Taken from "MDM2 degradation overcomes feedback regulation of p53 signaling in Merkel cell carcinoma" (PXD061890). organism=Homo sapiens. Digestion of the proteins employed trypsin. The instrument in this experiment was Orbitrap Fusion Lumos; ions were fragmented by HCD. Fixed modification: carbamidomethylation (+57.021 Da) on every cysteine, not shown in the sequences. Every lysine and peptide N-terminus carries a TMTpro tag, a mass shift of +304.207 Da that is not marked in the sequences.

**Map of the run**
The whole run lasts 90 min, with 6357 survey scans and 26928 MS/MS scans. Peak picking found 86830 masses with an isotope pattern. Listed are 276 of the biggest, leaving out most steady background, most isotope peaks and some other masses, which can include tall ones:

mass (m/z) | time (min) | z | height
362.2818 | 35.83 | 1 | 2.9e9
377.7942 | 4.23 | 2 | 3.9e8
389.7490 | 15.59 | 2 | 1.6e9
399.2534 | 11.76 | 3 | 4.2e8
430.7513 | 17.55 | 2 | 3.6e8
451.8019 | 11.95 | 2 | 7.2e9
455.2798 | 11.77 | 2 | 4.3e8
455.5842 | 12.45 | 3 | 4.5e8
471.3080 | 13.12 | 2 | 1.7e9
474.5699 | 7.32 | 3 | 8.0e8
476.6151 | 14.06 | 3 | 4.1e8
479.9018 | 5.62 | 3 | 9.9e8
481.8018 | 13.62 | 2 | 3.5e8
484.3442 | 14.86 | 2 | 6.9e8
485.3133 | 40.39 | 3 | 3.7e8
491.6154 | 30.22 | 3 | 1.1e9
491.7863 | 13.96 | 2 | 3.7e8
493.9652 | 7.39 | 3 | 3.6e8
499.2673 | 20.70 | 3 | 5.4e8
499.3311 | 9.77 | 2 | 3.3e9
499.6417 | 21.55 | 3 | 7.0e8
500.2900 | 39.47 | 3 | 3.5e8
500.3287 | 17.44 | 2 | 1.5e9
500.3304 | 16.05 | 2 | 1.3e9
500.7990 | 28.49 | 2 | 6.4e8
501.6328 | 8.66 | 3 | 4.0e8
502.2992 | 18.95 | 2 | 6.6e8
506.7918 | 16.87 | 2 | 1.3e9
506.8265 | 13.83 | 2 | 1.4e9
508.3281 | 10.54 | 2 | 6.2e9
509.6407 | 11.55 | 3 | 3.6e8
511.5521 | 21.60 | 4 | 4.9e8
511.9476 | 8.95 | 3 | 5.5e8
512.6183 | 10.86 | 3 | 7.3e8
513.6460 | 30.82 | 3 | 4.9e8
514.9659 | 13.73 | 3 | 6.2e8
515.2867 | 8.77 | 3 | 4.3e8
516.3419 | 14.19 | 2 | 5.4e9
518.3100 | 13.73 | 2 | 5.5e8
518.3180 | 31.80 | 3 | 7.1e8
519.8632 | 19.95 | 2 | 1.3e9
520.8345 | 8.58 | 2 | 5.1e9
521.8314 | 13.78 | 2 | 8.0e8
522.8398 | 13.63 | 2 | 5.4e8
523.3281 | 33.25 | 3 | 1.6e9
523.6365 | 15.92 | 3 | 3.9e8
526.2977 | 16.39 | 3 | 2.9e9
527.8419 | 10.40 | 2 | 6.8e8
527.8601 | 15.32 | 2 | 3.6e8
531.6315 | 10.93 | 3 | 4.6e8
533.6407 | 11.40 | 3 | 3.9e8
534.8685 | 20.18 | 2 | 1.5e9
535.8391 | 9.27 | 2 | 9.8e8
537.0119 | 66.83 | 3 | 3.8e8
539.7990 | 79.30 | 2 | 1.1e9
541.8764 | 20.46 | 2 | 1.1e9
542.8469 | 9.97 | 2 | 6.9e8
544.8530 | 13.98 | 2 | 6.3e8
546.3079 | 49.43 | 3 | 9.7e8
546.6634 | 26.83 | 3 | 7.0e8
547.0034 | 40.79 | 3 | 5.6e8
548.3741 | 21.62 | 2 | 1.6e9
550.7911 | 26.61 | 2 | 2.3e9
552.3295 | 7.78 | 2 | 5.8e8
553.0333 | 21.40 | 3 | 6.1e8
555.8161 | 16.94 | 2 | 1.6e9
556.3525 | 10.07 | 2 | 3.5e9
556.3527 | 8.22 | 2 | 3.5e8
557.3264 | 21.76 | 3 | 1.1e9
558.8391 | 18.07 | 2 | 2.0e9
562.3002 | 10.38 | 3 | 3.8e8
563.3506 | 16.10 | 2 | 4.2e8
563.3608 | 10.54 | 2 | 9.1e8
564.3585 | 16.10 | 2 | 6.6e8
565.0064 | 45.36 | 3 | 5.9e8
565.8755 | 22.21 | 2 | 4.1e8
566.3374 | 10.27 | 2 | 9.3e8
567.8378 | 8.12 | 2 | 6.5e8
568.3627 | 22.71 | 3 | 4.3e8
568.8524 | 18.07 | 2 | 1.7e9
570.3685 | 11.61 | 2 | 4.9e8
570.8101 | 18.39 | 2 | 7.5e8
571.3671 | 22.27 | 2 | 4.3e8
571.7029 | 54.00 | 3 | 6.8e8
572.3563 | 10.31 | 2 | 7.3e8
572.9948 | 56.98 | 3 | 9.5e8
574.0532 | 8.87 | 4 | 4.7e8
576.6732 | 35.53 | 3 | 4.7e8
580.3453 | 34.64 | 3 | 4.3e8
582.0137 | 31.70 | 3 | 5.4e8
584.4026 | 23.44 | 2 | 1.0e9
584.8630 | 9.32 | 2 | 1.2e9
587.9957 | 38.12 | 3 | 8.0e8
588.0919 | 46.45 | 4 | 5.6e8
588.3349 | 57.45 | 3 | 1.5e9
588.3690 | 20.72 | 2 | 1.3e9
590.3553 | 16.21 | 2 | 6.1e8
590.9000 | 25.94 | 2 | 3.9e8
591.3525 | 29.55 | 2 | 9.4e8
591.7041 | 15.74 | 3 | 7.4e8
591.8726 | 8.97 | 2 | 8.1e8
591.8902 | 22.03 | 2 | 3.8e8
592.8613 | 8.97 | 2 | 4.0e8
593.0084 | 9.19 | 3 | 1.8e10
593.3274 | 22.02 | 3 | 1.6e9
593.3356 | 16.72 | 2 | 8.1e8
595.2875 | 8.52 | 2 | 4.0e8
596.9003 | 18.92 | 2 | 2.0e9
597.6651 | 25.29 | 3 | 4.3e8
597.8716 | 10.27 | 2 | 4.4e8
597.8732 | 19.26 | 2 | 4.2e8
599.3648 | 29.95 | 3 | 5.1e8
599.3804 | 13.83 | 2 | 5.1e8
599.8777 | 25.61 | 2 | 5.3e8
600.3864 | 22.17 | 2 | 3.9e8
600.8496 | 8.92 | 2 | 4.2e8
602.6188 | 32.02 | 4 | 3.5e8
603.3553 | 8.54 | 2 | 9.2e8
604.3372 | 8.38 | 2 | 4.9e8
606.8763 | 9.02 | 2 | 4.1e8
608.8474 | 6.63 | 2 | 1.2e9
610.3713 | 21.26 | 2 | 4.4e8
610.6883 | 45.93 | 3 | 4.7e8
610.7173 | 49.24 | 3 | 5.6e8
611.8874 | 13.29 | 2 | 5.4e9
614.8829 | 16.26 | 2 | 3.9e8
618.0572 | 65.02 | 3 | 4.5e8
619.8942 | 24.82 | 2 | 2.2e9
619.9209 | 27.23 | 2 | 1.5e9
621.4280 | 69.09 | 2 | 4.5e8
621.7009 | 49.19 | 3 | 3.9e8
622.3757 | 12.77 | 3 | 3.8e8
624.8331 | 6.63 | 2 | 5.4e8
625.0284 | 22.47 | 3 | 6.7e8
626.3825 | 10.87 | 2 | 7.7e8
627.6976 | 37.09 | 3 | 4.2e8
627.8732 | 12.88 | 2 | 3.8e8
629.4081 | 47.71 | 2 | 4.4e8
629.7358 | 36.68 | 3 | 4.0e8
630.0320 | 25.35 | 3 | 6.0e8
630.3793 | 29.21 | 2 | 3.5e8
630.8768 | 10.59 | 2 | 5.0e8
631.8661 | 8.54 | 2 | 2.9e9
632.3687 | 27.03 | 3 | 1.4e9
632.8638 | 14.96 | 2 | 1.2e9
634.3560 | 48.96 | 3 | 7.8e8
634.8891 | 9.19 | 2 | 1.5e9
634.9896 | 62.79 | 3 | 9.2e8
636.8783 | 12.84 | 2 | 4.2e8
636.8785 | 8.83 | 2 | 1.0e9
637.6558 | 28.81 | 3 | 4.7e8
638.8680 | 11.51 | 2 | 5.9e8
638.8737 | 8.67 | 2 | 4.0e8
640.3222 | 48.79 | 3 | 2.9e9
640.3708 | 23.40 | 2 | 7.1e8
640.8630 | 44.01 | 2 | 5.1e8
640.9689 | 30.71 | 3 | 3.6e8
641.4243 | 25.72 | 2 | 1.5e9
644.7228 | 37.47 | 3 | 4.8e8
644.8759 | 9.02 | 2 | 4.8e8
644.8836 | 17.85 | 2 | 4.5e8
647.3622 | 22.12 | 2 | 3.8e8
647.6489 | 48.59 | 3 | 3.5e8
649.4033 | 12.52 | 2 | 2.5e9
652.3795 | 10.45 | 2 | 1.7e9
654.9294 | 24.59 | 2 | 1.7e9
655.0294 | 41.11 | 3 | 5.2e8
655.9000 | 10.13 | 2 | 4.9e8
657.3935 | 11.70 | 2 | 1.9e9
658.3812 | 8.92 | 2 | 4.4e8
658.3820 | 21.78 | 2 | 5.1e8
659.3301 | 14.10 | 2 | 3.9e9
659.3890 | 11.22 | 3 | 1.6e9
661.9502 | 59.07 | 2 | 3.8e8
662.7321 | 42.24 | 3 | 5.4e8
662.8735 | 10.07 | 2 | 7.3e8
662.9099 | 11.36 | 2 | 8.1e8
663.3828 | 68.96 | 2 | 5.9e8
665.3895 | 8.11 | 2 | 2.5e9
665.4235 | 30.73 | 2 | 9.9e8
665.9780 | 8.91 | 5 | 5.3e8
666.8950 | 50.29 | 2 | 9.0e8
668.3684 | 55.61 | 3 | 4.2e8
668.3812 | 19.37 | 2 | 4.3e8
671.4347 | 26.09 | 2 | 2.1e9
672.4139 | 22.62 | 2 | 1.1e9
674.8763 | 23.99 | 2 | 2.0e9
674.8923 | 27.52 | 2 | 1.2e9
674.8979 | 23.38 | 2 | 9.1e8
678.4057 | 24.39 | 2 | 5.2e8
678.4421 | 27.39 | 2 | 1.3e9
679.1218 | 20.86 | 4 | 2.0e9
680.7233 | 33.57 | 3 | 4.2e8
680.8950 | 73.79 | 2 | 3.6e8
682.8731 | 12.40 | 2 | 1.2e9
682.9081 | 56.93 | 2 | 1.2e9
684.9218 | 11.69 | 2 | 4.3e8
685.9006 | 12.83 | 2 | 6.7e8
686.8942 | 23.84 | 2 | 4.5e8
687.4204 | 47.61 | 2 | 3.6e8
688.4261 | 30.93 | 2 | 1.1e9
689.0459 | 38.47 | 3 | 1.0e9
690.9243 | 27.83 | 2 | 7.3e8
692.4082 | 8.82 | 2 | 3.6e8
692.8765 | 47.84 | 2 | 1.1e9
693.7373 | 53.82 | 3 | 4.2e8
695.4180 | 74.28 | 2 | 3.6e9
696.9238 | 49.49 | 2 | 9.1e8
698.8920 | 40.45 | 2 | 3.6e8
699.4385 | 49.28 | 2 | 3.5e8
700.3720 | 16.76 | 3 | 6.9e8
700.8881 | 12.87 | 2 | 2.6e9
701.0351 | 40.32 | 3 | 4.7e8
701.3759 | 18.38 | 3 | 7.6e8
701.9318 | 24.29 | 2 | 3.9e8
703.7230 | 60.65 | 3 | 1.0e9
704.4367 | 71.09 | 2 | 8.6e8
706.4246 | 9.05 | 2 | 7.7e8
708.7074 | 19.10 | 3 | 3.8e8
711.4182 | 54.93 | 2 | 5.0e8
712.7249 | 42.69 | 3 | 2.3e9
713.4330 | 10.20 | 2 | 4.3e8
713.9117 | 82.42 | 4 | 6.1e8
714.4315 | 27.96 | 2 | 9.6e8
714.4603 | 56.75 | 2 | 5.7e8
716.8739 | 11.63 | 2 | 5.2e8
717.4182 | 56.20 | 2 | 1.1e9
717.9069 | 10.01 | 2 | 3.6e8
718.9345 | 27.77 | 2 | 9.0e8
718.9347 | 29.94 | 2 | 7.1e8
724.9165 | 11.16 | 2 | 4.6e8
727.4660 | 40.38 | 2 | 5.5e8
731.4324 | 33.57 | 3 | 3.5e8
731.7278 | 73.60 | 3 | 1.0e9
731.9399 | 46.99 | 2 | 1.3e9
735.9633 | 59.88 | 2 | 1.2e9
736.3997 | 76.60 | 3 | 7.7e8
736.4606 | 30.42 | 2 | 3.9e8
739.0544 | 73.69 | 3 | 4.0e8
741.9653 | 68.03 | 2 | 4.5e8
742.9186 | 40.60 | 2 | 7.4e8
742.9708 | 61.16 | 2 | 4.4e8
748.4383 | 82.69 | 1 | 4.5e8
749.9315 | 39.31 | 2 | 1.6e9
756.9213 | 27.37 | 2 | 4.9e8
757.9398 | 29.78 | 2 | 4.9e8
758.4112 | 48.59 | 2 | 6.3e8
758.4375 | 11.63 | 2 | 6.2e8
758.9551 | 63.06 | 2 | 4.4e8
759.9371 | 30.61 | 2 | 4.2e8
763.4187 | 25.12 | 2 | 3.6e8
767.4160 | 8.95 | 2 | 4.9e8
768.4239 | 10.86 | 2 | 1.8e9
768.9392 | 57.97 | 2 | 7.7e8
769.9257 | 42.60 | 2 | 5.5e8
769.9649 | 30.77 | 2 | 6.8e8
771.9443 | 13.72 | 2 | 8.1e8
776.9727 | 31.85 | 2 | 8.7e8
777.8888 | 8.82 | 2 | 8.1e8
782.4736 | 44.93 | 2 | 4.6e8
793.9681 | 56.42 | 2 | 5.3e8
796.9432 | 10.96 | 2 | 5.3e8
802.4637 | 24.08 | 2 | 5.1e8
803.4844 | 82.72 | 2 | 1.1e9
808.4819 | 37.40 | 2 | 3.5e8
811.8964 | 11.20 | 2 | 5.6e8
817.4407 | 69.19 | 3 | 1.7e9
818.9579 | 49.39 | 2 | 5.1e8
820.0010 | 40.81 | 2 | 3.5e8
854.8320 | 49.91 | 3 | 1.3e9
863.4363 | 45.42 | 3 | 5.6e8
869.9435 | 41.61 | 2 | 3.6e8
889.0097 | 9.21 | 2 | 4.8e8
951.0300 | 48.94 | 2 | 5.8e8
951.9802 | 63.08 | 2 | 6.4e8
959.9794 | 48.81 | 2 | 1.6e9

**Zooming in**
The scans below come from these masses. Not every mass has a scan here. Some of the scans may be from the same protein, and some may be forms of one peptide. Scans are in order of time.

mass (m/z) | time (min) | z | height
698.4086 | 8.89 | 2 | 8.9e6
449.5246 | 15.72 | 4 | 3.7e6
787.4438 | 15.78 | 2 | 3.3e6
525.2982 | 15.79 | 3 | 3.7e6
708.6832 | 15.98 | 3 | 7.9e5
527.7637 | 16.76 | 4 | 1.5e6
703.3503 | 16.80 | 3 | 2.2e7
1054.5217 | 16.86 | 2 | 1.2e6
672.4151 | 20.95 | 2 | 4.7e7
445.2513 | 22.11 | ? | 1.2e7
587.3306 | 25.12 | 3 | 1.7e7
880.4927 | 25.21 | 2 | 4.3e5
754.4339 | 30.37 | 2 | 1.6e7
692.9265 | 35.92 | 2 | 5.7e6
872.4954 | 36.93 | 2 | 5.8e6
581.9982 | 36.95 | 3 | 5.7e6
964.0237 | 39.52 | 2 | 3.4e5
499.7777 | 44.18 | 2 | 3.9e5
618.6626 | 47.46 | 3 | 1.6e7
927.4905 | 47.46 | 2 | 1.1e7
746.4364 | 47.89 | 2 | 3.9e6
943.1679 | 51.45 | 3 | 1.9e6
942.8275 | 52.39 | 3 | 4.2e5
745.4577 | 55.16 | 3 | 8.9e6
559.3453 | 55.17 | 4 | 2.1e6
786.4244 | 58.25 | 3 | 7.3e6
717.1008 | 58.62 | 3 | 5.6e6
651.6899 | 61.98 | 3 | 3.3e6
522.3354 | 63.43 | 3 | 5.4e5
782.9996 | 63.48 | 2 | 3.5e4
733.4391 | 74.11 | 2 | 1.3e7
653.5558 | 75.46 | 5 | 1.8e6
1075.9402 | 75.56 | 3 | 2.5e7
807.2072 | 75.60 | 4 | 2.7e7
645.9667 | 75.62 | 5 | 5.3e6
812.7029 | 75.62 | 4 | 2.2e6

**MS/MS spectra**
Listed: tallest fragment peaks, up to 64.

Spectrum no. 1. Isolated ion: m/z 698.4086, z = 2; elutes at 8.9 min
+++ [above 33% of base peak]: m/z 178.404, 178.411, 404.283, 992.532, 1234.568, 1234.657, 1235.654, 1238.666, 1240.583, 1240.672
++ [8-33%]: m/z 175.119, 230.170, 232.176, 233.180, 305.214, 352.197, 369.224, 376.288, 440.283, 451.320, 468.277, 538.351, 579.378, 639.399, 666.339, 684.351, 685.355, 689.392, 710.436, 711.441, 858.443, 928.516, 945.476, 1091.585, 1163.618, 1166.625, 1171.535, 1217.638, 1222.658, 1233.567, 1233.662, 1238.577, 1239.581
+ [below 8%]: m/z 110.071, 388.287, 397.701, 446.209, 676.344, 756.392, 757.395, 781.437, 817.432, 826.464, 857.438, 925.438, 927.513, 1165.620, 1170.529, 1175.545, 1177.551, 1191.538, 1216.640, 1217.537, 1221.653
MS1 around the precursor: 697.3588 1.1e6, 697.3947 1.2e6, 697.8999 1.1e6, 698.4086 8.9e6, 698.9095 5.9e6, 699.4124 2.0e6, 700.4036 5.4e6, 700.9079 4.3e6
Possible peptides:
  VPNSDQK: 90%
Source protein: Cartilage oligomeric matrix protein (COMP, P49747)
Peaks accounted for: y6 (992.532), b1 (404.283), y1 (451.320), intact tag (305.214), a1 (376.288), y2 (579.378), y4 (781.437), b5 (817.432)

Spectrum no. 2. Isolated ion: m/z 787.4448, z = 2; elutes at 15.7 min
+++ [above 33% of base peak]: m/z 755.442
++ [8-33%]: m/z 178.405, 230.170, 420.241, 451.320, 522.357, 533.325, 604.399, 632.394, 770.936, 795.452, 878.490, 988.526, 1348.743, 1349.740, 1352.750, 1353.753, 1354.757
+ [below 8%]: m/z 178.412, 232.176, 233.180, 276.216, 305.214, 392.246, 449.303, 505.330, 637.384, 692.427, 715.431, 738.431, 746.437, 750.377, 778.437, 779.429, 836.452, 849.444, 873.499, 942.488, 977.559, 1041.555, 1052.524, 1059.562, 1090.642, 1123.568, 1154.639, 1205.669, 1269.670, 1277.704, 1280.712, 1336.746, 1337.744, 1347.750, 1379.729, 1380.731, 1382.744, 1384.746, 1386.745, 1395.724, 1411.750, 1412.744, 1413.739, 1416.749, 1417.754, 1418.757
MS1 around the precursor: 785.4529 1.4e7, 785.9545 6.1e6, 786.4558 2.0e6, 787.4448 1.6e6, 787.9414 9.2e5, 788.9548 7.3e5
Possible peptides:
  DLVM[Oxidation]GTDAK: 99%
Source protein: Sterol regulatory element-binding protein 2 (SREBF2, Q12772)
Peaks accounted for: parent-CH4SO^2 (755.442), b1 (420.241), b3 (632.394), y2 (522.357), b2 (533.325), a3 (604.399), y6-CH4SO (878.490), b7-CH4SO (988.526), y1 (451.320), y5 (795.452), y8-CH4SO (1090.642), y3 (637.384), b7 (1052.524), b4-CH4SO (715.431), y7-CH4SO (977.559), y6 (942.488), intact tag (305.214), b4 (779.429), parent-H2O^2 (778.437), b8-CH4SO (1059.562), y8 (1154.639), a2 (505.330), y4 (738.431), a1 (392.246), b5 (836.452), y7 (1041.555), b8 (1123.568), b6-CH4SO (873.499)

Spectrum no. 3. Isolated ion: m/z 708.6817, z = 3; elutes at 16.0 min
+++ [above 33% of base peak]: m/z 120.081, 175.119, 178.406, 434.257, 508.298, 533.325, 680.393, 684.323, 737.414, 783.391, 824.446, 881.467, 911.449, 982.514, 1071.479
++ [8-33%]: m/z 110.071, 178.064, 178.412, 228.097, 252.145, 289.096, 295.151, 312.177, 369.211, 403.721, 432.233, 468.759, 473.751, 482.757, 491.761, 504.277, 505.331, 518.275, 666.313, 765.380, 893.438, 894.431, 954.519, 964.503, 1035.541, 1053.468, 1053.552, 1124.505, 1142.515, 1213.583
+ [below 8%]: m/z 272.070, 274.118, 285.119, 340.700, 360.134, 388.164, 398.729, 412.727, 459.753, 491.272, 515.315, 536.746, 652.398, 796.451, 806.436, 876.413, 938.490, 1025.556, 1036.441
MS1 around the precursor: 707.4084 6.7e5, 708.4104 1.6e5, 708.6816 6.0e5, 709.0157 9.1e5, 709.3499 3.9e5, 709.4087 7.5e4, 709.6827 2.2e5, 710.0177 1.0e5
Possible peptides:
  EVFGSGTACQVCP[Oxidation]VHR: 65%
  something unlisted: 35%
Source protein: Branched-chain-amino-acid aminotransferase, mitochondrial (BCAT2, O15382), if the peptide is right
Peaks accounted for: b2 (533.325), y5 (684.323), b3 (680.393), b4 (737.414), y6 (783.391), y1 (175.119), b1 (434.257), b6 (881.467), b5 (824.446), immonium F (120.081), y8 (1071.479), b7 (982.514), y7 (911.449), b8 (1053.552), y2 (312.177), internal CQ (289.096), b7-H2O (964.503), y7-NH3 (894.431), y9 (1142.515), y2-NH3 (295.151), immonium H (110.071), b9 (1213.583), a7 (954.519), b8-H2O (1035.541), a2 (505.331), b2-H2O (515.315), a5 (796.451), internal CQV (388.164), b5-H2O (806.436), a8 (1025.556), internal ACQ (360.134), a3 (652.398)

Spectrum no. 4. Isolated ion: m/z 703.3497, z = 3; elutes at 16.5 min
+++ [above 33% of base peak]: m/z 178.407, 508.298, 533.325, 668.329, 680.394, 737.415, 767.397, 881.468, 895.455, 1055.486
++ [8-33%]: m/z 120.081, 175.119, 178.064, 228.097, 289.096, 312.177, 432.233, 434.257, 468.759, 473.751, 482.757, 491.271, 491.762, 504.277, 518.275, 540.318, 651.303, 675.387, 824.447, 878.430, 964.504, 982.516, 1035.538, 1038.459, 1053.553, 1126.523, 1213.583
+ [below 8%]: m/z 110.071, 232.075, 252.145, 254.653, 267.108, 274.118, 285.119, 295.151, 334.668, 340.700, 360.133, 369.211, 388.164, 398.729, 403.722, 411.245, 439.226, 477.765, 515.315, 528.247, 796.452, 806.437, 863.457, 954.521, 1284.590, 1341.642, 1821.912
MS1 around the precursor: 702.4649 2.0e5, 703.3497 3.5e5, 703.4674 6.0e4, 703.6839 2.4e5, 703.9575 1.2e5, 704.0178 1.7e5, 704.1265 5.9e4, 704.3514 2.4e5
Possible peptides:
  EVFGSGTACQVCPVHR: 99%
Source protein: Branched-chain-amino-acid aminotransferase, mitochondrial (BCAT2, O15382)
Peaks accounted for: y5 (668.329), b2 (533.325), y4 (508.298), y6 (767.397), y8 (1055.486), y7 (895.455), b4 (737.415), b3 (680.394), b6 (881.468), y9 (1126.523), b7 (982.516), b8 (1053.553), y1 (175.119), b5 (824.447), immonium F (120.081), b1 (434.257), y2 (312.177), internal CQ (289.096), b7-H2O (964.504), y7-NH3 (878.430), y8-NH3 (1038.459), b8-H2O (1035.538), b9 (1213.583), y4-NH3 (491.271), y5-NH3 (651.303), y2-NH3 (295.151), b2-H2O (515.315), a7 (954.521), y5^2 (334.668), b10 (1341.642), internal CQV (388.164), y11 (1284.590), y8^2 (528.247), a5 (796.452), y3 (411.245), immonium H (110.071), internal AC (232.075), b6-H2O (863.457), y4^2 (254.653), b5-H2O (806.437), internal ACQ (360.133)

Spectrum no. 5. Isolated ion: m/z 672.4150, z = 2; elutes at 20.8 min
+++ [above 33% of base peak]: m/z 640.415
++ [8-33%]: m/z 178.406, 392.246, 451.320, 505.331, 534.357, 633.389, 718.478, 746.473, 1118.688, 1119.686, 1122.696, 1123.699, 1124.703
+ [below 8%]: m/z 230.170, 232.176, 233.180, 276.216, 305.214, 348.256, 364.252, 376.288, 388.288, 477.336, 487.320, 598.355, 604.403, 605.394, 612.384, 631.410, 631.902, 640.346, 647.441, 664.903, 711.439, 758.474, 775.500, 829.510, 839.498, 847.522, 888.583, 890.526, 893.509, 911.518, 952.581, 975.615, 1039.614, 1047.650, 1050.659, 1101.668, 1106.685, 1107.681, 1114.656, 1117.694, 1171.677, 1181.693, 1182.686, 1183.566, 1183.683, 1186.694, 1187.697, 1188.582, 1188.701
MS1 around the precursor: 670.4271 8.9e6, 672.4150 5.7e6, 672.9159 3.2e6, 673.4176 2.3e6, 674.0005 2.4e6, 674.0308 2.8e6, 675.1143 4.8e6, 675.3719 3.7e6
Possible peptides: no peptide assigned

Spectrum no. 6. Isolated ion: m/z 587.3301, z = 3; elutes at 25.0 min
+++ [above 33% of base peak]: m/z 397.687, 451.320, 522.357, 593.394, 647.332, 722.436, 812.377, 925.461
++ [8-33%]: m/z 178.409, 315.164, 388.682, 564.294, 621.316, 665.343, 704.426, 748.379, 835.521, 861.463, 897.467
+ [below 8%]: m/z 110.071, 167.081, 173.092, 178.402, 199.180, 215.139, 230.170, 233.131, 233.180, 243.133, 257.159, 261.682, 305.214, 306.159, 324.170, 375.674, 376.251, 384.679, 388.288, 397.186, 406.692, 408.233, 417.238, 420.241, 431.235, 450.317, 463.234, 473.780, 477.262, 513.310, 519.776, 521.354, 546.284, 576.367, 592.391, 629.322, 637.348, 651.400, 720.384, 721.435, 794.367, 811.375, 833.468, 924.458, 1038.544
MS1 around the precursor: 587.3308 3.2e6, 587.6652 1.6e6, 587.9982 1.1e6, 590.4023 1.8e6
Possible peptides:
  DGSTM[Oxidation]LIEAAK: 99%
Source protein: Ankyrin repeat and KH domain-containing protein 1 (ANKHD1, Q8IWZ3) (or a close relative)
Peaks accounted for: b5 (812.377), y4 (722.436), y1 (451.320), b6 (925.461), y2 (522.357), b4-H2O (647.332), y3 (593.394), b4 (665.343), y4-H2O (704.426), b5-CH4SO (748.379), b3 (564.294), b6-CH4SO (861.463), y5 (835.521), a6 (897.467), b5-H2O (794.367), internal IE (243.133), b1 (420.241), intact tag (305.214), b2 (477.262), b7 (1038.544), internal IE-CO (215.139), y2^2 (261.682), b3-H2O (546.284), y3-NH3 (576.367), a4 (637.348)

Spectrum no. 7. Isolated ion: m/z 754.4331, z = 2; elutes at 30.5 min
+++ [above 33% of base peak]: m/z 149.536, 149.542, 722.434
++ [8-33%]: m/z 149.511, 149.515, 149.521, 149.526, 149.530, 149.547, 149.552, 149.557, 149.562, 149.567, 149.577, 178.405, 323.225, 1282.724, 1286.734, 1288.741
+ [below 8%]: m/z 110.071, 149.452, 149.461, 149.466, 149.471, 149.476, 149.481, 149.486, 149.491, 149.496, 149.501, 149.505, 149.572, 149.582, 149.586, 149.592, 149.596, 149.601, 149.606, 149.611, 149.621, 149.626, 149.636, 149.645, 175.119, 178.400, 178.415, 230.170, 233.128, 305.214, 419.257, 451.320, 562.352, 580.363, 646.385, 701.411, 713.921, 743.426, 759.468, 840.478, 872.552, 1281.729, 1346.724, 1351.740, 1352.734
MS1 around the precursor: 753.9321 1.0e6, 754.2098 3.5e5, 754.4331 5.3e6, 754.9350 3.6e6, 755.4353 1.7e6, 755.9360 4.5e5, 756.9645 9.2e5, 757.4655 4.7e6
Possible peptides:
  NVQILNM[Oxidation]VTR: 90%
Source protein: Mitochondrial import inner membrane translocase subunit Tim23B (TIMM23B, Q5SRD1) (or a close relative)
Peaks accounted for: parent-CH4SO^2 (722.434), b4 (759.468), b3 (646.385), y1 (175.119), intact tag (305.214), b5 (872.552), b1 (419.257)

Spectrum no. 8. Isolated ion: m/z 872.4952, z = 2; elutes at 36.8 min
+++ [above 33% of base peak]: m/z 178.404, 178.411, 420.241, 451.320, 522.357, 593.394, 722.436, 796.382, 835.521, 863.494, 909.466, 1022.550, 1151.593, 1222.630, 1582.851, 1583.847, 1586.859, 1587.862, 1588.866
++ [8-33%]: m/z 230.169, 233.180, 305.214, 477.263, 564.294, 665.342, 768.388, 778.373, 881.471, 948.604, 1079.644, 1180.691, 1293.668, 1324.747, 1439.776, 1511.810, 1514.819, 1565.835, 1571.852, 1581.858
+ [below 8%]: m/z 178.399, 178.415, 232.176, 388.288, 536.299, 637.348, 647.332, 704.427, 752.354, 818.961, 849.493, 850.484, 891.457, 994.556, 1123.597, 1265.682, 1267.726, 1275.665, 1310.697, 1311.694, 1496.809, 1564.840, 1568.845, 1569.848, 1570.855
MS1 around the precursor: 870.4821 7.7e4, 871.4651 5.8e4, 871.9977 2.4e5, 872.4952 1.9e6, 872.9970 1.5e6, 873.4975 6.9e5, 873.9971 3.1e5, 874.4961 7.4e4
Compared with scan 6, the neutral mass is about 15.99 Da lighter. The peaks in common include that scan's b2, b3, b4, y1, y2, y3, y4 and y5. Shifted by that mass: that scan's b5 to 796.382, b6 to 909.466, b7 to 1022.550.
Possible peptides:
  DGSTMLIEAAK: 99%
Source protein: Ankyrin repeat and KH domain-containing protein 1 (ANKHD1, Q8IWZ3) (or a close relative)
Peaks accounted for: b6 (909.466), b7 (1022.550), b8 (1151.593), b5 (796.382), y4 (722.436), parent-H2O^2 (863.494), y1 (451.320), y3 (593.394), b9 (1222.630), y2 (522.357), b1 (420.241), y5 (835.521), b4 (665.342), b10 (1293.668), y6 (948.604), y10 (1324.747), intact tag (305.214), b3 (564.294), y7 (1079.644), a5 (768.388), a6 (881.471), b5-H2O (778.373), y8 (1180.691), b2 (477.263), b4-H2O (647.332), a3 (536.299), y4-H2O (704.427), b6-H2O (891.457), a7 (994.556), a4 (637.348), b10-H2O (1275.665), a8 (1123.597), y9 (1267.726)

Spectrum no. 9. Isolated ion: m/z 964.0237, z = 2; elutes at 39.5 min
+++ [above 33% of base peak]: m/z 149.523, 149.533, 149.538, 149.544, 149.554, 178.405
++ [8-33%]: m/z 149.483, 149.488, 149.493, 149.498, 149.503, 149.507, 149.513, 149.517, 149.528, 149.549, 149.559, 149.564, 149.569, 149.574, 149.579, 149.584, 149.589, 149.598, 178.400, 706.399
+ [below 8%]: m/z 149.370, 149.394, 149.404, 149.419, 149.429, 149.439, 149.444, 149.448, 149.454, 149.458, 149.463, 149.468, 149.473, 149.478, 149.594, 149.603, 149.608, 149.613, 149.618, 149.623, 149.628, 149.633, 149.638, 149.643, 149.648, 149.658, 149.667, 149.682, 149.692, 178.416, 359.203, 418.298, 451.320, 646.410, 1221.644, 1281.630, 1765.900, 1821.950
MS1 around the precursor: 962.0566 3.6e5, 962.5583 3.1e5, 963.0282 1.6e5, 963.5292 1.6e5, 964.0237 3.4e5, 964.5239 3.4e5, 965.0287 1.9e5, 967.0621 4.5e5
Possible peptides:
  ILDQNFGEPHIPSR: 90%
Source protein: Phosphatase and actin regulator 4 (PHACTR4, Q8IZ21)
Peaks accounted for: y6 (706.399), b1 (418.298), y11 (1281.630), y3 (359.203), b8 (1221.644), b3 (646.410)

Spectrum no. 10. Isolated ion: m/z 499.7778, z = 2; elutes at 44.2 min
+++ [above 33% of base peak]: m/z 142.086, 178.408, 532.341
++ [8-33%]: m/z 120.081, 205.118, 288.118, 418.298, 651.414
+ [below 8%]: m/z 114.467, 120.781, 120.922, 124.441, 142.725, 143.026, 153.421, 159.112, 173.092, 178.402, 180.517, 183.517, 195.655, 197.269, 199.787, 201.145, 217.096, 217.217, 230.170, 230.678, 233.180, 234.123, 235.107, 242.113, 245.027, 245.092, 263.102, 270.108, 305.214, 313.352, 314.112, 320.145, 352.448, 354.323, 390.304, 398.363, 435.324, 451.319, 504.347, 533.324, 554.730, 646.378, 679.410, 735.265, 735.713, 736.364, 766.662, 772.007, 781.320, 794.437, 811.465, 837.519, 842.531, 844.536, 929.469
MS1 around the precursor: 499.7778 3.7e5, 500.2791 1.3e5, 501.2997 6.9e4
Possible peptides: unknown

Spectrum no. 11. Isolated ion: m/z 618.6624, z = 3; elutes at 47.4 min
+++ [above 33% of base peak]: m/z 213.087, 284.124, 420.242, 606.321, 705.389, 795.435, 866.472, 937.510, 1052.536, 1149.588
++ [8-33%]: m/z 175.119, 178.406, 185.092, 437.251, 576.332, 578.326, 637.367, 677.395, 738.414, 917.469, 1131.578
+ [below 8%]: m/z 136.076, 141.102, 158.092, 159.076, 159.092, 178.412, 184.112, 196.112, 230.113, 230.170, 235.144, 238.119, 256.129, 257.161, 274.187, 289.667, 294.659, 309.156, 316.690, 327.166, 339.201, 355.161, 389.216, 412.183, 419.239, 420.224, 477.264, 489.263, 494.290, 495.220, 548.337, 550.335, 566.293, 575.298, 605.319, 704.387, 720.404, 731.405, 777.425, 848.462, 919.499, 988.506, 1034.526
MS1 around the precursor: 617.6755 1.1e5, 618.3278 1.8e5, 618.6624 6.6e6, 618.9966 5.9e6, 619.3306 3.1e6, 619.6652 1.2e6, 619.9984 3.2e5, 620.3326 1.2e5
Possible peptides:
  DWVPDAAGTSLYVR: 99%
Source protein: Branched-chain-amino-acid aminotransferase, mitochondrial (BCAT2, O15382)
Peaks accounted for: b2 (606.321), b3 (705.389), y7 (795.435), b1 (420.242), y11 (1149.588), internal PD (213.087), y9 (937.510), internal PDA (284.124), y8 (866.472), y10 (1052.536), a3 (677.395), a2 (578.326), y5 (637.367), internal PD-CO (185.092), y6 (738.414), y1 (175.119), b5 (917.469), y11-H2O (1131.578), y3 (437.251), y4 (550.335), y7-H2O (777.425), y9-H2O (919.499), y10-H2O (1034.526), internal PDAA (355.161), y8-H2O (848.462), y11^2 (575.298), y2 (274.187), immonium W (159.092), y11-H2O^2 (566.293), y3-H2O (419.239), y2-NH3 (257.161), b6 (988.506), y3-NH3 (420.224), y7-H2O^2 (389.216), y6-H2O (720.404), internal AGT (230.113), immonium Y (136.076), internal PDAAG (412.183), internal GT (159.076), y1-NH3 (158.092)

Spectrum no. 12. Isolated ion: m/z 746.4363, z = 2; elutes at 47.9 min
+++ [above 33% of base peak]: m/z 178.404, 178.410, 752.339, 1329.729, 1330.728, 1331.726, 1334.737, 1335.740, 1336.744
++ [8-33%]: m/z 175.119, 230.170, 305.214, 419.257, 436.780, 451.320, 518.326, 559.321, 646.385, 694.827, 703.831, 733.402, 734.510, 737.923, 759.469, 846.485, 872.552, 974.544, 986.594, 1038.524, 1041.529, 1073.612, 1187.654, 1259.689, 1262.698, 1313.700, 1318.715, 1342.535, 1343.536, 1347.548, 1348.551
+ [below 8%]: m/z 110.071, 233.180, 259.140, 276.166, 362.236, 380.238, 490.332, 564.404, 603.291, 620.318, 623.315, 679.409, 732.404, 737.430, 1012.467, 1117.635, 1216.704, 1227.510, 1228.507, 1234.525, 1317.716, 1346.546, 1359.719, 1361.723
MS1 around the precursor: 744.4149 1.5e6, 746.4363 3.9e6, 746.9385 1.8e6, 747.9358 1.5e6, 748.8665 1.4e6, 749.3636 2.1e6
Against scan 7, the neutral mass is about 15.99 Da lighter. The peaks in common include scan 7's b1, b3, b4, b5 and y1.
Possible peptides:
  NVQILNMVTR: 99%
Source protein: Mitochondrial import inner membrane translocase subunit Tim23B (TIMM23B, Q5SRD1) (or a close relative)
Peaks accounted for: b3 (646.385), b4 (759.469), y1 (175.119), b1 (419.257), y8 (974.544), y9 (1073.612), b6 (986.594), parent-NH3^2 (737.923), y6 (733.402), intact tag (305.214), b2 (518.326), y7 (846.485), b5 (872.552), y5 (620.318), b7 (1117.635), parent-H2O^2 (737.430), a2 (490.332), y2-NH3 (259.140), y2 (276.166), y5-NH3 (603.291), b8 (1216.704)

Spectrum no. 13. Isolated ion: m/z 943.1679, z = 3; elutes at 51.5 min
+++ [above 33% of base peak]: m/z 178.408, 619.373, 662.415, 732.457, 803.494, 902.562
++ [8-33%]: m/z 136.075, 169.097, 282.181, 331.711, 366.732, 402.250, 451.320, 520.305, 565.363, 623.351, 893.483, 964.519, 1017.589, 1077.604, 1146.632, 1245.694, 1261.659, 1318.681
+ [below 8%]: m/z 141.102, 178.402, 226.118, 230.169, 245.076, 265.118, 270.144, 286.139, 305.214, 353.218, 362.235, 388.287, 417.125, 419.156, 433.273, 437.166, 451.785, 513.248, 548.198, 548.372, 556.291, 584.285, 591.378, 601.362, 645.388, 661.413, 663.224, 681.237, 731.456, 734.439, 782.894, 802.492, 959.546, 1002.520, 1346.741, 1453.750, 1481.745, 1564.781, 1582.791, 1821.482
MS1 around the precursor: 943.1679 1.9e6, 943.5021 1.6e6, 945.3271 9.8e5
Possible peptides:
  GASVLAVDEN[Deamidated]GYTPALACAPNK: 99%
Source protein: Serine/threonine-protein phosphatase 6 regulatory ankyrin repeat subunit A (ANKRD28, O15084)
Peaks accounted for: y3 (662.415), b6 (803.494), b5 (732.457), b7 (902.562), b4 (619.373), y9 (1245.694), y6 (964.519), b8 (1017.589), y5 (893.483), b9 (1146.632), y1 (451.320), internal PA (169.097), immonium Y (136.075), b11 (1318.681), internal PAL (282.181), b3 (520.305), b10 (1261.659), y7 (1077.604), y3^2 (331.711), y2 (565.363), y9^2 (623.351), internal PA-CO (141.102), internal PALA (353.218), b12 (1481.745), b13 (1582.791), a4 (591.378), internal N[Deamidated]GYT (437.166), b13-H2O (1564.781), internal TPA (270.144), y10 (1346.741), internal PALACA (584.285), b2 (433.273), intact tag (305.214), internal DE (245.076), b1 (362.235), a12 (1453.750), internal DEN[Deamidated]G (417.125), internal AVD (286.139), y3-NH3 (645.388), b4-H2O (601.362), internal PALAC (513.248), internal YT (265.118)

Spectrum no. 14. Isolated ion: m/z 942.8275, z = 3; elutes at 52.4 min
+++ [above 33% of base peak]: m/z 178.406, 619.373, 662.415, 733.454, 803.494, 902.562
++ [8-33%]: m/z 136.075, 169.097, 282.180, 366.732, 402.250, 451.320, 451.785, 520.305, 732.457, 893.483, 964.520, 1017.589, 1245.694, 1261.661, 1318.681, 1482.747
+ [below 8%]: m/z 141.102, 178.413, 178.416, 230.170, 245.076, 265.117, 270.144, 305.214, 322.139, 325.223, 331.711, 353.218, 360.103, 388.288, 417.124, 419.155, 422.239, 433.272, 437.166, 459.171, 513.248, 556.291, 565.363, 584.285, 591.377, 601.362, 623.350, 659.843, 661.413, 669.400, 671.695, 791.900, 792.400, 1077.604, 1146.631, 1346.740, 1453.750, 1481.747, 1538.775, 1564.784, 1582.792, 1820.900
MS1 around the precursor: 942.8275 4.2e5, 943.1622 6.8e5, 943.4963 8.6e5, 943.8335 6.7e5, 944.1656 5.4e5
Against scan 13, the neutral mass is about 1.02 Da lighter. Shared peaks include scan 13's y3, y3^2, y5, y6, y7, y9, y9^2 and y10.
Possible peptides:
  GASVLAVDENGYTPALACAPNK: 90%
Source protein: Serine/threonine-protein phosphatase 6 regulatory ankyrin repeat subunit A (ANKRD28, O15084)
Peaks accounted for: y3 (662.415), b6 (803.494), b4 (619.373), b7 (902.562), y4 (733.454), b5 (732.457), y9 (1245.694), y6 (964.520), y5 (893.483), b8 (1017.589), y1 (451.320), internal PAL (282.180), immonium Y (136.075), internal PA (169.097), b3 (520.305), y3^2 (331.711), y7 (1077.604), y2 (565.363), internal PALA (353.218), y9^2 (623.350), internal PA-CO (141.102), b9 (1146.631), b2 (433.272), b13-NH3 (1564.784), internal YT (265.117), internal TPA (270.144), internal PALACA (584.285), intact tag (305.214), internal GYT (322.139), internal PALAC (513.248), b4-H2O (601.362), internal DE (245.076), a4 (591.377), y10 (1346.740)

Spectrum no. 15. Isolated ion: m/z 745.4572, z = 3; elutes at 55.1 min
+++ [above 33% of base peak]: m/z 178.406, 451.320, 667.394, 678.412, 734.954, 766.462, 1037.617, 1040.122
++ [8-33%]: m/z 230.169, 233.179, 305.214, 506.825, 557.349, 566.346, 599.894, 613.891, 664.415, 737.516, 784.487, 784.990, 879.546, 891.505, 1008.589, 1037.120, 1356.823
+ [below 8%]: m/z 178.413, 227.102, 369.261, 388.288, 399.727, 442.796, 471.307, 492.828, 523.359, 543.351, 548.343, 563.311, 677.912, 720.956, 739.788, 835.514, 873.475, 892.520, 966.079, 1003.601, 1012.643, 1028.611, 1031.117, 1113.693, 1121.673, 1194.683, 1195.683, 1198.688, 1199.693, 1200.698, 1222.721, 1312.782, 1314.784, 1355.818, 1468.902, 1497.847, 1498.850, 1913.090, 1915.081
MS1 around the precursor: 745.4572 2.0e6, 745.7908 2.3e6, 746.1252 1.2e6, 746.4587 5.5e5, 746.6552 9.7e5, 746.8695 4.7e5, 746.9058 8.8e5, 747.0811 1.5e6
Possible peptides:
  KFGATLEIVTDK: 99%
Source protein: Eukaryotic peptide chain release factor subunit 1 (ETF1, P62495)
Peaks accounted for: b7^2 (678.412), y3 (667.394), y1 (451.320), y4 (766.462), b8^2 (734.954), b5^2 (557.349), y2 (566.346), b6^2 (613.891), b9^2 M+1 (784.990), y5 (879.546), b4^2 (506.825), y6 (1008.589), intact tag (305.214), b9^2 (784.487), b7 M+1 (1356.823), b1 (737.516), parent-NH3^3 (739.788), b7 (1355.818), b1^2 (369.261), y11 M+1 (1498.850), b11^2 (892.520), b8 (1468.902), b3^2 (471.307), y7 (1121.673), y8 (1222.721), b4 (1012.643), b2^2 (442.796), y11 (1497.847), b5 (1113.693)

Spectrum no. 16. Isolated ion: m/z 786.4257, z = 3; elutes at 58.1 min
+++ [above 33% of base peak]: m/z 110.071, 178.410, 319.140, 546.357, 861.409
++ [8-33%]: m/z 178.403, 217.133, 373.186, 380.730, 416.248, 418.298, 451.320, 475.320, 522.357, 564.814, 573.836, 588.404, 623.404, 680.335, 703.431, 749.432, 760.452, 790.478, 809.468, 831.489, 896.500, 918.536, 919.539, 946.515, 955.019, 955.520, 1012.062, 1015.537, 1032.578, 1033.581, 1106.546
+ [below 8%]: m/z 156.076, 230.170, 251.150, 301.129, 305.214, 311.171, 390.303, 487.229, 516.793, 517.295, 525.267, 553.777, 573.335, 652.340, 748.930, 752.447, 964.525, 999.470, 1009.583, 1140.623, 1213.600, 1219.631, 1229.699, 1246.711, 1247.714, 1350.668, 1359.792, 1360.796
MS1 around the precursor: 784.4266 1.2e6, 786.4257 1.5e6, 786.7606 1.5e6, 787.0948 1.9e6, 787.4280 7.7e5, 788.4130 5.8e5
Possible peptides:
  IQPFQNLTLHPASSSLHY: 99%
Source protein: Branched-chain-amino-acid aminotransferase, mitochondrial (BCAT2, O15382)
Peaks accounted for: immonium H (110.071), b2 (546.357), y2 (319.140), y8 (861.409), b1 (418.298), b4 (790.478), b15-NH3^2 M+1 (955.520), b15-NH3^2 (955.019), b5 M+1 (919.539), b5 (918.536), internal QPF (373.186), b6 M+1 (1033.581), b6 (1032.578), a1 (390.303), b8 M+1 (1247.714), intact tag (305.214), b9 M+1 (1360.796), b8 (1246.711), internal PFQN (487.229), b9 (1359.792), y2-H2O (301.129), internal LH (251.150), b10^2 (748.930)

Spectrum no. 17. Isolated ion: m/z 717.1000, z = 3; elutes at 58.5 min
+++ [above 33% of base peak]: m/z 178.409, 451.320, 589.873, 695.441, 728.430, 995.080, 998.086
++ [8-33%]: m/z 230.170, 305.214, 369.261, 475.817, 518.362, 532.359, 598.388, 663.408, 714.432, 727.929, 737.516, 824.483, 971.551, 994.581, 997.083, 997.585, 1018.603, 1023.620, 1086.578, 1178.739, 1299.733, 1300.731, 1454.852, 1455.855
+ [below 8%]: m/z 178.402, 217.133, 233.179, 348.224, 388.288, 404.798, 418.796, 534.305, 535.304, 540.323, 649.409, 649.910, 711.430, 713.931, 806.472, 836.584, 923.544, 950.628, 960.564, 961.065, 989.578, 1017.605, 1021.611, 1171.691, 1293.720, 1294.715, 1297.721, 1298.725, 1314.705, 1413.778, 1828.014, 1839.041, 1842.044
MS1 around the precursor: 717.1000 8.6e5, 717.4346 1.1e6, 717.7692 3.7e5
Possible peptides:
  KVNIDFEPFK: 99%
Source protein: Eukaryotic peptide chain release factor subunit 1 (ETF1, P62495)
Peaks accounted for: y3 (695.441), b5^2 (589.873), b7^2 M+1 (728.430), y1 (451.320), b7^2 (727.929), b3^2 (475.817), y5 (971.551), b6^2 (663.408), y2 (598.388), b7 M+1 (1455.855), b4^2 (532.359), y6 (1086.578), b5 (1178.739), y4 (824.483), b1 (737.516), b1^2 (369.261), intact tag (305.214), b7 (1454.852), b2^2 (418.796), y3^2 (348.224), y4-H2O (806.472), parent-NH3^3 (711.430), b3 (950.628), b2 (836.584)

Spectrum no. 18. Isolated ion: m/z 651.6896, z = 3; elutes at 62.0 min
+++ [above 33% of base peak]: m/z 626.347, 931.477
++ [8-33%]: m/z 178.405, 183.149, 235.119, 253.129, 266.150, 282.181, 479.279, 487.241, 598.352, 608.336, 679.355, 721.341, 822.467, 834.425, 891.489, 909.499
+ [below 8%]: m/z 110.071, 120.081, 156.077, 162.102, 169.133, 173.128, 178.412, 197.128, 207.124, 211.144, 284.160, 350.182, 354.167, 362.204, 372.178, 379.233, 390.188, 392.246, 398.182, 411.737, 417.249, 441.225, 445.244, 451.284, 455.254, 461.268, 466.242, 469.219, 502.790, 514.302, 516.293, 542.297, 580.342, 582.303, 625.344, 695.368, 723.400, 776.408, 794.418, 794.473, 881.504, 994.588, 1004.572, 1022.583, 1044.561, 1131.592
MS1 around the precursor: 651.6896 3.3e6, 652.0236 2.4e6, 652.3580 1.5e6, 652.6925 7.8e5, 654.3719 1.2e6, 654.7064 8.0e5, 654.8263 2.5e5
Possible peptides:
  SSFPVSLPLAYPHPH: 99%
Source protein: Ankyrin repeat and KH domain-containing protein 1 (ANKHD1, Q8IWZ3)
Peaks accounted for: b3 (626.347), y8 (931.477), y2 (253.129), b6-H2O (891.489), internal PVS-H2O (266.150), y4 (487.241), y2-H2O (235.119), b6 (909.499), y6 (721.341), b2 (479.279), internal LP-CO (183.149), internal PLAYPH (679.355), a3 (598.352), b5 (822.467), b3-H2O (608.336), y7 (834.425), internal PLA (282.181), y8^2 (466.242), internal PVS (284.160), internal PV-CO (169.133), y10 (1131.592), internal LP (211.144), immonium F (120.081), b7-H2O (1004.572), y1 (156.077), b7 (1022.583), internal PLAY (445.244), b1 (392.246), internal YPH (398.182), internal AYPH (469.219), immonium H (110.071), b2-H2O (461.268), y3 (390.188), internal PLAYP (542.297), a5 (794.473), y3-H2O (372.178), a6 (881.504), b4 (723.400), a7 (994.588), y9 (1044.561), internal PV (197.128), a2 (451.284)

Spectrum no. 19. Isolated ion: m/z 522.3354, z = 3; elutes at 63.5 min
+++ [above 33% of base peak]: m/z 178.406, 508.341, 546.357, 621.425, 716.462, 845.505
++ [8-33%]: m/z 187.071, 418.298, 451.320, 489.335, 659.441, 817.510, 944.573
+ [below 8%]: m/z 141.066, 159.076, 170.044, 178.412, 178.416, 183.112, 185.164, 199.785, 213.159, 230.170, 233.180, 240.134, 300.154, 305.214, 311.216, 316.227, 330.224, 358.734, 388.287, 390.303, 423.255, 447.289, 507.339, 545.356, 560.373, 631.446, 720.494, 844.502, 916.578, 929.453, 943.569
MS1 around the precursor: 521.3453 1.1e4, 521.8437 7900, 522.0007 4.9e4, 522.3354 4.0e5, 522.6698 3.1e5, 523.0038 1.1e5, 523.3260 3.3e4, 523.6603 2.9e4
Possible peptides:
  LAGIGEVLGK: 99%
Source protein: Barrier-to-autointegration factor (BANF1, O75531)
Peaks accounted for: y2 (508.341), b6 (845.505), b3 (546.357), y3 (621.425), b5 (716.462), b4 (659.441), y1 (451.320), b7 (944.573), internal GE (187.071), b1 (418.298), b2 (489.335), a6 (817.510), a4 (631.446), internal VL-CO (185.164), intact tag (305.214), y4 (720.494), a1 (390.303), a7 (916.578), y3^2 (311.216), internal GE-CO (159.076), internal IGE (300.154), internal VL (213.159)

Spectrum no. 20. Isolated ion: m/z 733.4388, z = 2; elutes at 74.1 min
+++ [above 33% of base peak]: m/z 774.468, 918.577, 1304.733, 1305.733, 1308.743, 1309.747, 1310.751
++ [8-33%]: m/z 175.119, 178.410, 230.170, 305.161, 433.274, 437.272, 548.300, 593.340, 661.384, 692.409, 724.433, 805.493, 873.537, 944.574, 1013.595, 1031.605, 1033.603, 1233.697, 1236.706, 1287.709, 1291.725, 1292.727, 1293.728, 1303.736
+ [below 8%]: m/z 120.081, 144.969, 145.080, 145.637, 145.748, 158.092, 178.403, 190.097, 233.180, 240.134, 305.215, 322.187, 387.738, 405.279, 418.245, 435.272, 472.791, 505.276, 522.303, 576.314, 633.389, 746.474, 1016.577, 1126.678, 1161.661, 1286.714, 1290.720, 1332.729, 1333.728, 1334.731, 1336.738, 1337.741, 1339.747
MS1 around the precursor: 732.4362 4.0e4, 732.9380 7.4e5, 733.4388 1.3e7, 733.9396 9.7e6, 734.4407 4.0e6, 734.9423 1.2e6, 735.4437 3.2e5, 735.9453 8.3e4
Possible peptides:
  QDLLVASLFR: 99%
Source protein: Regulatory-associated protein of mTOR (RPTOR, Q8N122)
Peaks accounted for: y8 (918.577), b4 (774.468), b2 (548.300), y1 (175.119), b3 (661.384), y9 (1033.603), b5 (873.537), y2-NH3 (305.161), b7-H2O (1013.595), b6 (944.574), y5 (593.340), b1 (433.274), b7 (1031.605), y7 (805.493), y6 (692.409), parent-H2O^2 (724.433), b8-H2O (1126.678), y1-NH3 (158.092), y4 (522.303), y2 (322.187), intact tag (305.215), y3-NH3 (418.245), a1 (405.279), immonium F (120.081), y3 (435.272), y9-NH3 (1016.577), y4-NH3 (505.276), y5-NH3 (576.314), a4 (746.474), a3 (633.389)

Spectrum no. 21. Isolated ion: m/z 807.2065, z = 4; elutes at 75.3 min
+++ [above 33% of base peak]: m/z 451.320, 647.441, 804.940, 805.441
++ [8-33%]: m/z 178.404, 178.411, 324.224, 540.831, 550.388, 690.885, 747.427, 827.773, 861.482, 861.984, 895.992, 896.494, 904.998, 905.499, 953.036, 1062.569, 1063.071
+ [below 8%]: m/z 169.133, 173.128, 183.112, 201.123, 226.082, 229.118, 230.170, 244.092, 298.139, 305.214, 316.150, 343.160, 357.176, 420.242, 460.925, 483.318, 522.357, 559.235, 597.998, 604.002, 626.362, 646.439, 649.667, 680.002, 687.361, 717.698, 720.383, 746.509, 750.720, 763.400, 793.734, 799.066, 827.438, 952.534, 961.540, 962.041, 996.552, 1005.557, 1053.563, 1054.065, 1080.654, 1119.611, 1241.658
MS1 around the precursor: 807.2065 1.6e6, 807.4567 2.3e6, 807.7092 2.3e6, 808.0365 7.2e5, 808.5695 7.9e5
Possible peptides:
  DKLDGNELDLSLSDLNEVPVK: 99%
Source protein: Leucine-rich repeat-containing protein 59 (LRRC59, Q96AG4)
Peaks accounted for: y3 (647.441), b9^2 M+1 (805.441), y1 (451.320), b9^2 (804.940), b11-H2O^2 M+1 (896.494), b14^2 M+1 (1063.071), b10^2 M+1 (861.984), b11^2 M+1 (905.499), b11-H2O^2 (895.992), b10^2 (861.482), y3^2 (324.224), b7^2 (690.885), b14^2 (1062.569), b11^2 (904.998), b8^2 (747.427), b4^2 (540.831), y2 (550.388), b12-H2O^2 M+1 (953.036), b6^2 (626.362), internal NE-H2O (226.082), y4 (746.509), internal NE (244.092), b14-NH3^2 (1054.065), b12-H2O^2 (952.534), internal LS (201.123), b12^2 M+1 (962.041), internal DLS-H2O (298.139), internal NEL (357.176), b3^2 (483.318), b13-NH3^2 (996.552), b1 (420.242), internal LS-CO (173.128), b12^2 (961.540), b4 (1080.654), internal DLS (316.150), internal LS-H2O (183.112), intact tag (305.214), internal DLN (343.160), b14-H2O^2 (1053.563), internal LD (229.118)

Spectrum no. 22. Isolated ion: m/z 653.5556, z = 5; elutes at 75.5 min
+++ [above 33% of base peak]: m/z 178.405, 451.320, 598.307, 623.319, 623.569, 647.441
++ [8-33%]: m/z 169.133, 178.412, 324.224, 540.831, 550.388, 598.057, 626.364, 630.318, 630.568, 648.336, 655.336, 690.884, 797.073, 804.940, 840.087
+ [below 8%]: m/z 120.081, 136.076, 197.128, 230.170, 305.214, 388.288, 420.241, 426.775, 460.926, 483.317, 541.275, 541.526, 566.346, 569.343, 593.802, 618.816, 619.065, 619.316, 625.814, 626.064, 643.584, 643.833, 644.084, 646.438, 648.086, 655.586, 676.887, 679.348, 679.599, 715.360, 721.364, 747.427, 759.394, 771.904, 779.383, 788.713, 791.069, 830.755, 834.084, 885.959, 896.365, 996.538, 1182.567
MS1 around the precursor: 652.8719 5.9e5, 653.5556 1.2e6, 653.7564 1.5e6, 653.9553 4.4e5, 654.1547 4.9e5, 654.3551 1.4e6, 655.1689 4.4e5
Against scan 21, the neutral mass is about 37.94 Da heavier. The peaks in common include scan 21's b6^2, b7^2, b8^2, b9^2, y1, y2, y3 and y3^2.
Possible peptides:
  DKLDGNELDLSLSDLNEVPVK and a calcium ion in place of two protons (+37.947 Da), position not fixed by the fragments: 90%
Source protein: Leucine-rich repeat-containing protein 59 (LRRC59, Q96AG4)
Peaks accounted for: y3 (647.441), y1 (451.320), y3^2 (324.224), y2 (550.388), b7^2 (690.884), b9^2 (804.940), b6^2 (626.364), b4^2 (540.831), internal VP-CO (169.133), b3^2 (483.317), y11^2 (771.904), b5^2 (569.343), b2^2 (426.775), y13^2 (885.959), internal VP (197.128), intact tag (305.214), b13-NH3^2 (996.538), b1 (420.241), b8^2 (747.427)

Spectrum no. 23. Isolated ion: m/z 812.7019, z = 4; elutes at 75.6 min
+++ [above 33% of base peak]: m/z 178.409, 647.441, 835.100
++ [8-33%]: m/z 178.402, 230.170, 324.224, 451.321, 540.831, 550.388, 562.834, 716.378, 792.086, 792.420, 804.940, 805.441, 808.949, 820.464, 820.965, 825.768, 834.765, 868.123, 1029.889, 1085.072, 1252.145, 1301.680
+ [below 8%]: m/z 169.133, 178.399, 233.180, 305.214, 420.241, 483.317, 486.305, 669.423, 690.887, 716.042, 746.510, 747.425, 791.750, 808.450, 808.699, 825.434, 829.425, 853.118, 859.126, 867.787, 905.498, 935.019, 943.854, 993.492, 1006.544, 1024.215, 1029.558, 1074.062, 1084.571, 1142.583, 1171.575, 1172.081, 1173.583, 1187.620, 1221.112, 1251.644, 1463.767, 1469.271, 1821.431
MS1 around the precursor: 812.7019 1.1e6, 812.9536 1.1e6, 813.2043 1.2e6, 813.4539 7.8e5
Against scan 21, the neutral mass is about 21.98 Da heavier. The peaks in common include scan 21's b7^2, b8^2, b9^2, y1, y2, y3, y3^2 and y4.
Possible peptides:
  DKLDGNELDLSLSDLNEVPVK with a sodium ion in place of a proton (+21.982 Da); the site is not settled: 90%
Source protein: Leucine-rich repeat-containing protein 59 (LRRC59, Q96AG4)
Peaks accounted for: y3 (647.441), y1 (451.321), b4^2 (540.831), b9^2 M+1 (805.441), y3^2 (324.224), b9^2 (804.940), y12^2 M+1 (820.965), parent-NH3^4 M+2 (808.949), y2 (550.388), y12^2 (820.464), parent-NH3^4 M+1 (808.699), y4 (746.510), b1 (420.241), parent-NH3^4 (808.450), b7^2 (690.887), y17^2 (1084.571), intact tag (305.214), b3^2 (483.317), b17^2 (1251.644), b8^2 (747.425)

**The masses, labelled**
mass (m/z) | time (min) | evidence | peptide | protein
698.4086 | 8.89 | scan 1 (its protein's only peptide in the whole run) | VPNSDQK | COMP (rests on one peptide)
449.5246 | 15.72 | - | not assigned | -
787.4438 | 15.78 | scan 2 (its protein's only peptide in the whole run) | DLVM[Oxidation]GTDAK | SREBF2 (rests on one peptide)
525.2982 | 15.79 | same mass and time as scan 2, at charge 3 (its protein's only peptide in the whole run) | DLVM[Oxidation]GTDAK | SREBF2 (rests on one peptide)
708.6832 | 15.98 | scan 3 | EVFGSGTACQVCP[Oxidation]VHR (uncertain) | BCAT2, if the peptide is right
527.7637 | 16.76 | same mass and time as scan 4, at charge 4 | EVFGSGTACQVCPVHR | BCAT2
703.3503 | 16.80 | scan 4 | EVFGSGTACQVCPVHR | BCAT2
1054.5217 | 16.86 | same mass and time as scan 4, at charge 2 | EVFGSGTACQVCPVHR | BCAT2
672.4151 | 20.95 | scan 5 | not assigned | -
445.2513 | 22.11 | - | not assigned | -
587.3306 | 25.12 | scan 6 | DGSTM[Oxidation]LIEAAK | ANKHD1 (or a close relative)
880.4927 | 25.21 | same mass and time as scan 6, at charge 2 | DGSTM[Oxidation]LIEAAK | ANKHD1 (or a close relative)
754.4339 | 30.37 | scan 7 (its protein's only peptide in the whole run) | NVQILNM[Oxidation]VTR | TIMM23B (or a close relative) (rests on one peptide)
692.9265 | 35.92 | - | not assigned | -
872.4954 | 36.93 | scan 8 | DGSTMLIEAAK | ANKHD1 (or a close relative)
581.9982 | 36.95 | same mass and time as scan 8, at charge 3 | DGSTMLIEAAK | ANKHD1 (or a close relative)
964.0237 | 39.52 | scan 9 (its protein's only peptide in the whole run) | ILDQNFGEPHIPSR | PHACTR4 (rests on one peptide)
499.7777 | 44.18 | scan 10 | not assigned | -
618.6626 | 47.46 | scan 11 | DWVPDAAGTSLYVR | BCAT2
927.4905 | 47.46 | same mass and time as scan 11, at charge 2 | DWVPDAAGTSLYVR | BCAT2
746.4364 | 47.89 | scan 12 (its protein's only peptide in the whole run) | NVQILNMVTR | TIMM23B (or a close relative) (rests on one peptide)
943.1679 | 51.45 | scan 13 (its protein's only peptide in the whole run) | GASVLAVDEN[Deamidated]GYTPALACAPNK | ANKRD28 (rests on one peptide)
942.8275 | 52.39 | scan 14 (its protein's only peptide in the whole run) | GASVLAVDENGYTPALACAPNK | ANKRD28 (rests on one peptide)
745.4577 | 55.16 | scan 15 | KFGATLEIVTDK | ETF1
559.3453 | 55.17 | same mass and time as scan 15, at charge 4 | KFGATLEIVTDK | ETF1
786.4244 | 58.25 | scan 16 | IQPFQNLTLHPASSSLHY | BCAT2
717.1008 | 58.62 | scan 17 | KVNIDFEPFK | ETF1
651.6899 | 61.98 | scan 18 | SSFPVSLPLAYPHPH | ANKHD1
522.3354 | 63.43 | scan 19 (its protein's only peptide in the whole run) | LAGIGEVLGK | BANF1 (rests on one peptide)
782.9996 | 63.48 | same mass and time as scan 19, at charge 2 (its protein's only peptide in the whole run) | LAGIGEVLGK | BANF1 (rests on one peptide)
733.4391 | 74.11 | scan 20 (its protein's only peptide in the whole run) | QDLLVASLFR | RPTOR (rests on one peptide)
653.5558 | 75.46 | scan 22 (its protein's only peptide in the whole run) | DKLDGNELDLSLSDLNEVPVK with a calcium ion in place of two protons (+37.947 Da); the site is not settled | LRRC59 (rests on one peptide)
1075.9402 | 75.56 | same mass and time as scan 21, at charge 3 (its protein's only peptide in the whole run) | DKLDGNELDLSLSDLNEVPVK | LRRC59 (rests on one peptide)
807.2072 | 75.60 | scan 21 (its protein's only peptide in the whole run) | DKLDGNELDLSLSDLNEVPVK | LRRC59 (rests on one peptide)
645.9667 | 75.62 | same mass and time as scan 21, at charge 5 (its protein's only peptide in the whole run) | DKLDGNELDLSLSDLNEVPVK | LRRC59 (rests on one peptide)
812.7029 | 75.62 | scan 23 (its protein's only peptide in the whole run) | DKLDGNELDLSLSDLNEVPVK plus a sodium ion in place of a proton (+21.982 Da), site not determined | LRRC59 (rests on one peptide)

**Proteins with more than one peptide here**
- Scans 4, 11 and 16: 3 peptides of Branched-chain-amino-acid aminotransferase, mitochondrial (BCAT2, O15382). These scans cover residues 80-97, 157-170 and 334-349 of its 392 residues. Scan 3 may belong here too.
- Scans 6, 8 and 18: 2 peptides of Ankyrin repeat and KH domain-containing protein 1 (ANKHD1, Q8IWZ3). These scans cover residues 667-677 and 1841-1855 of its 2542 residues. 1 of the peptides could also come from a close relative.
- Scans 15 and 17: 2 peptides of Eukaryotic peptide chain release factor subunit 1 (ETF1, P62495). These scans cover residues 109-118 and 384-395 of its 437 residues.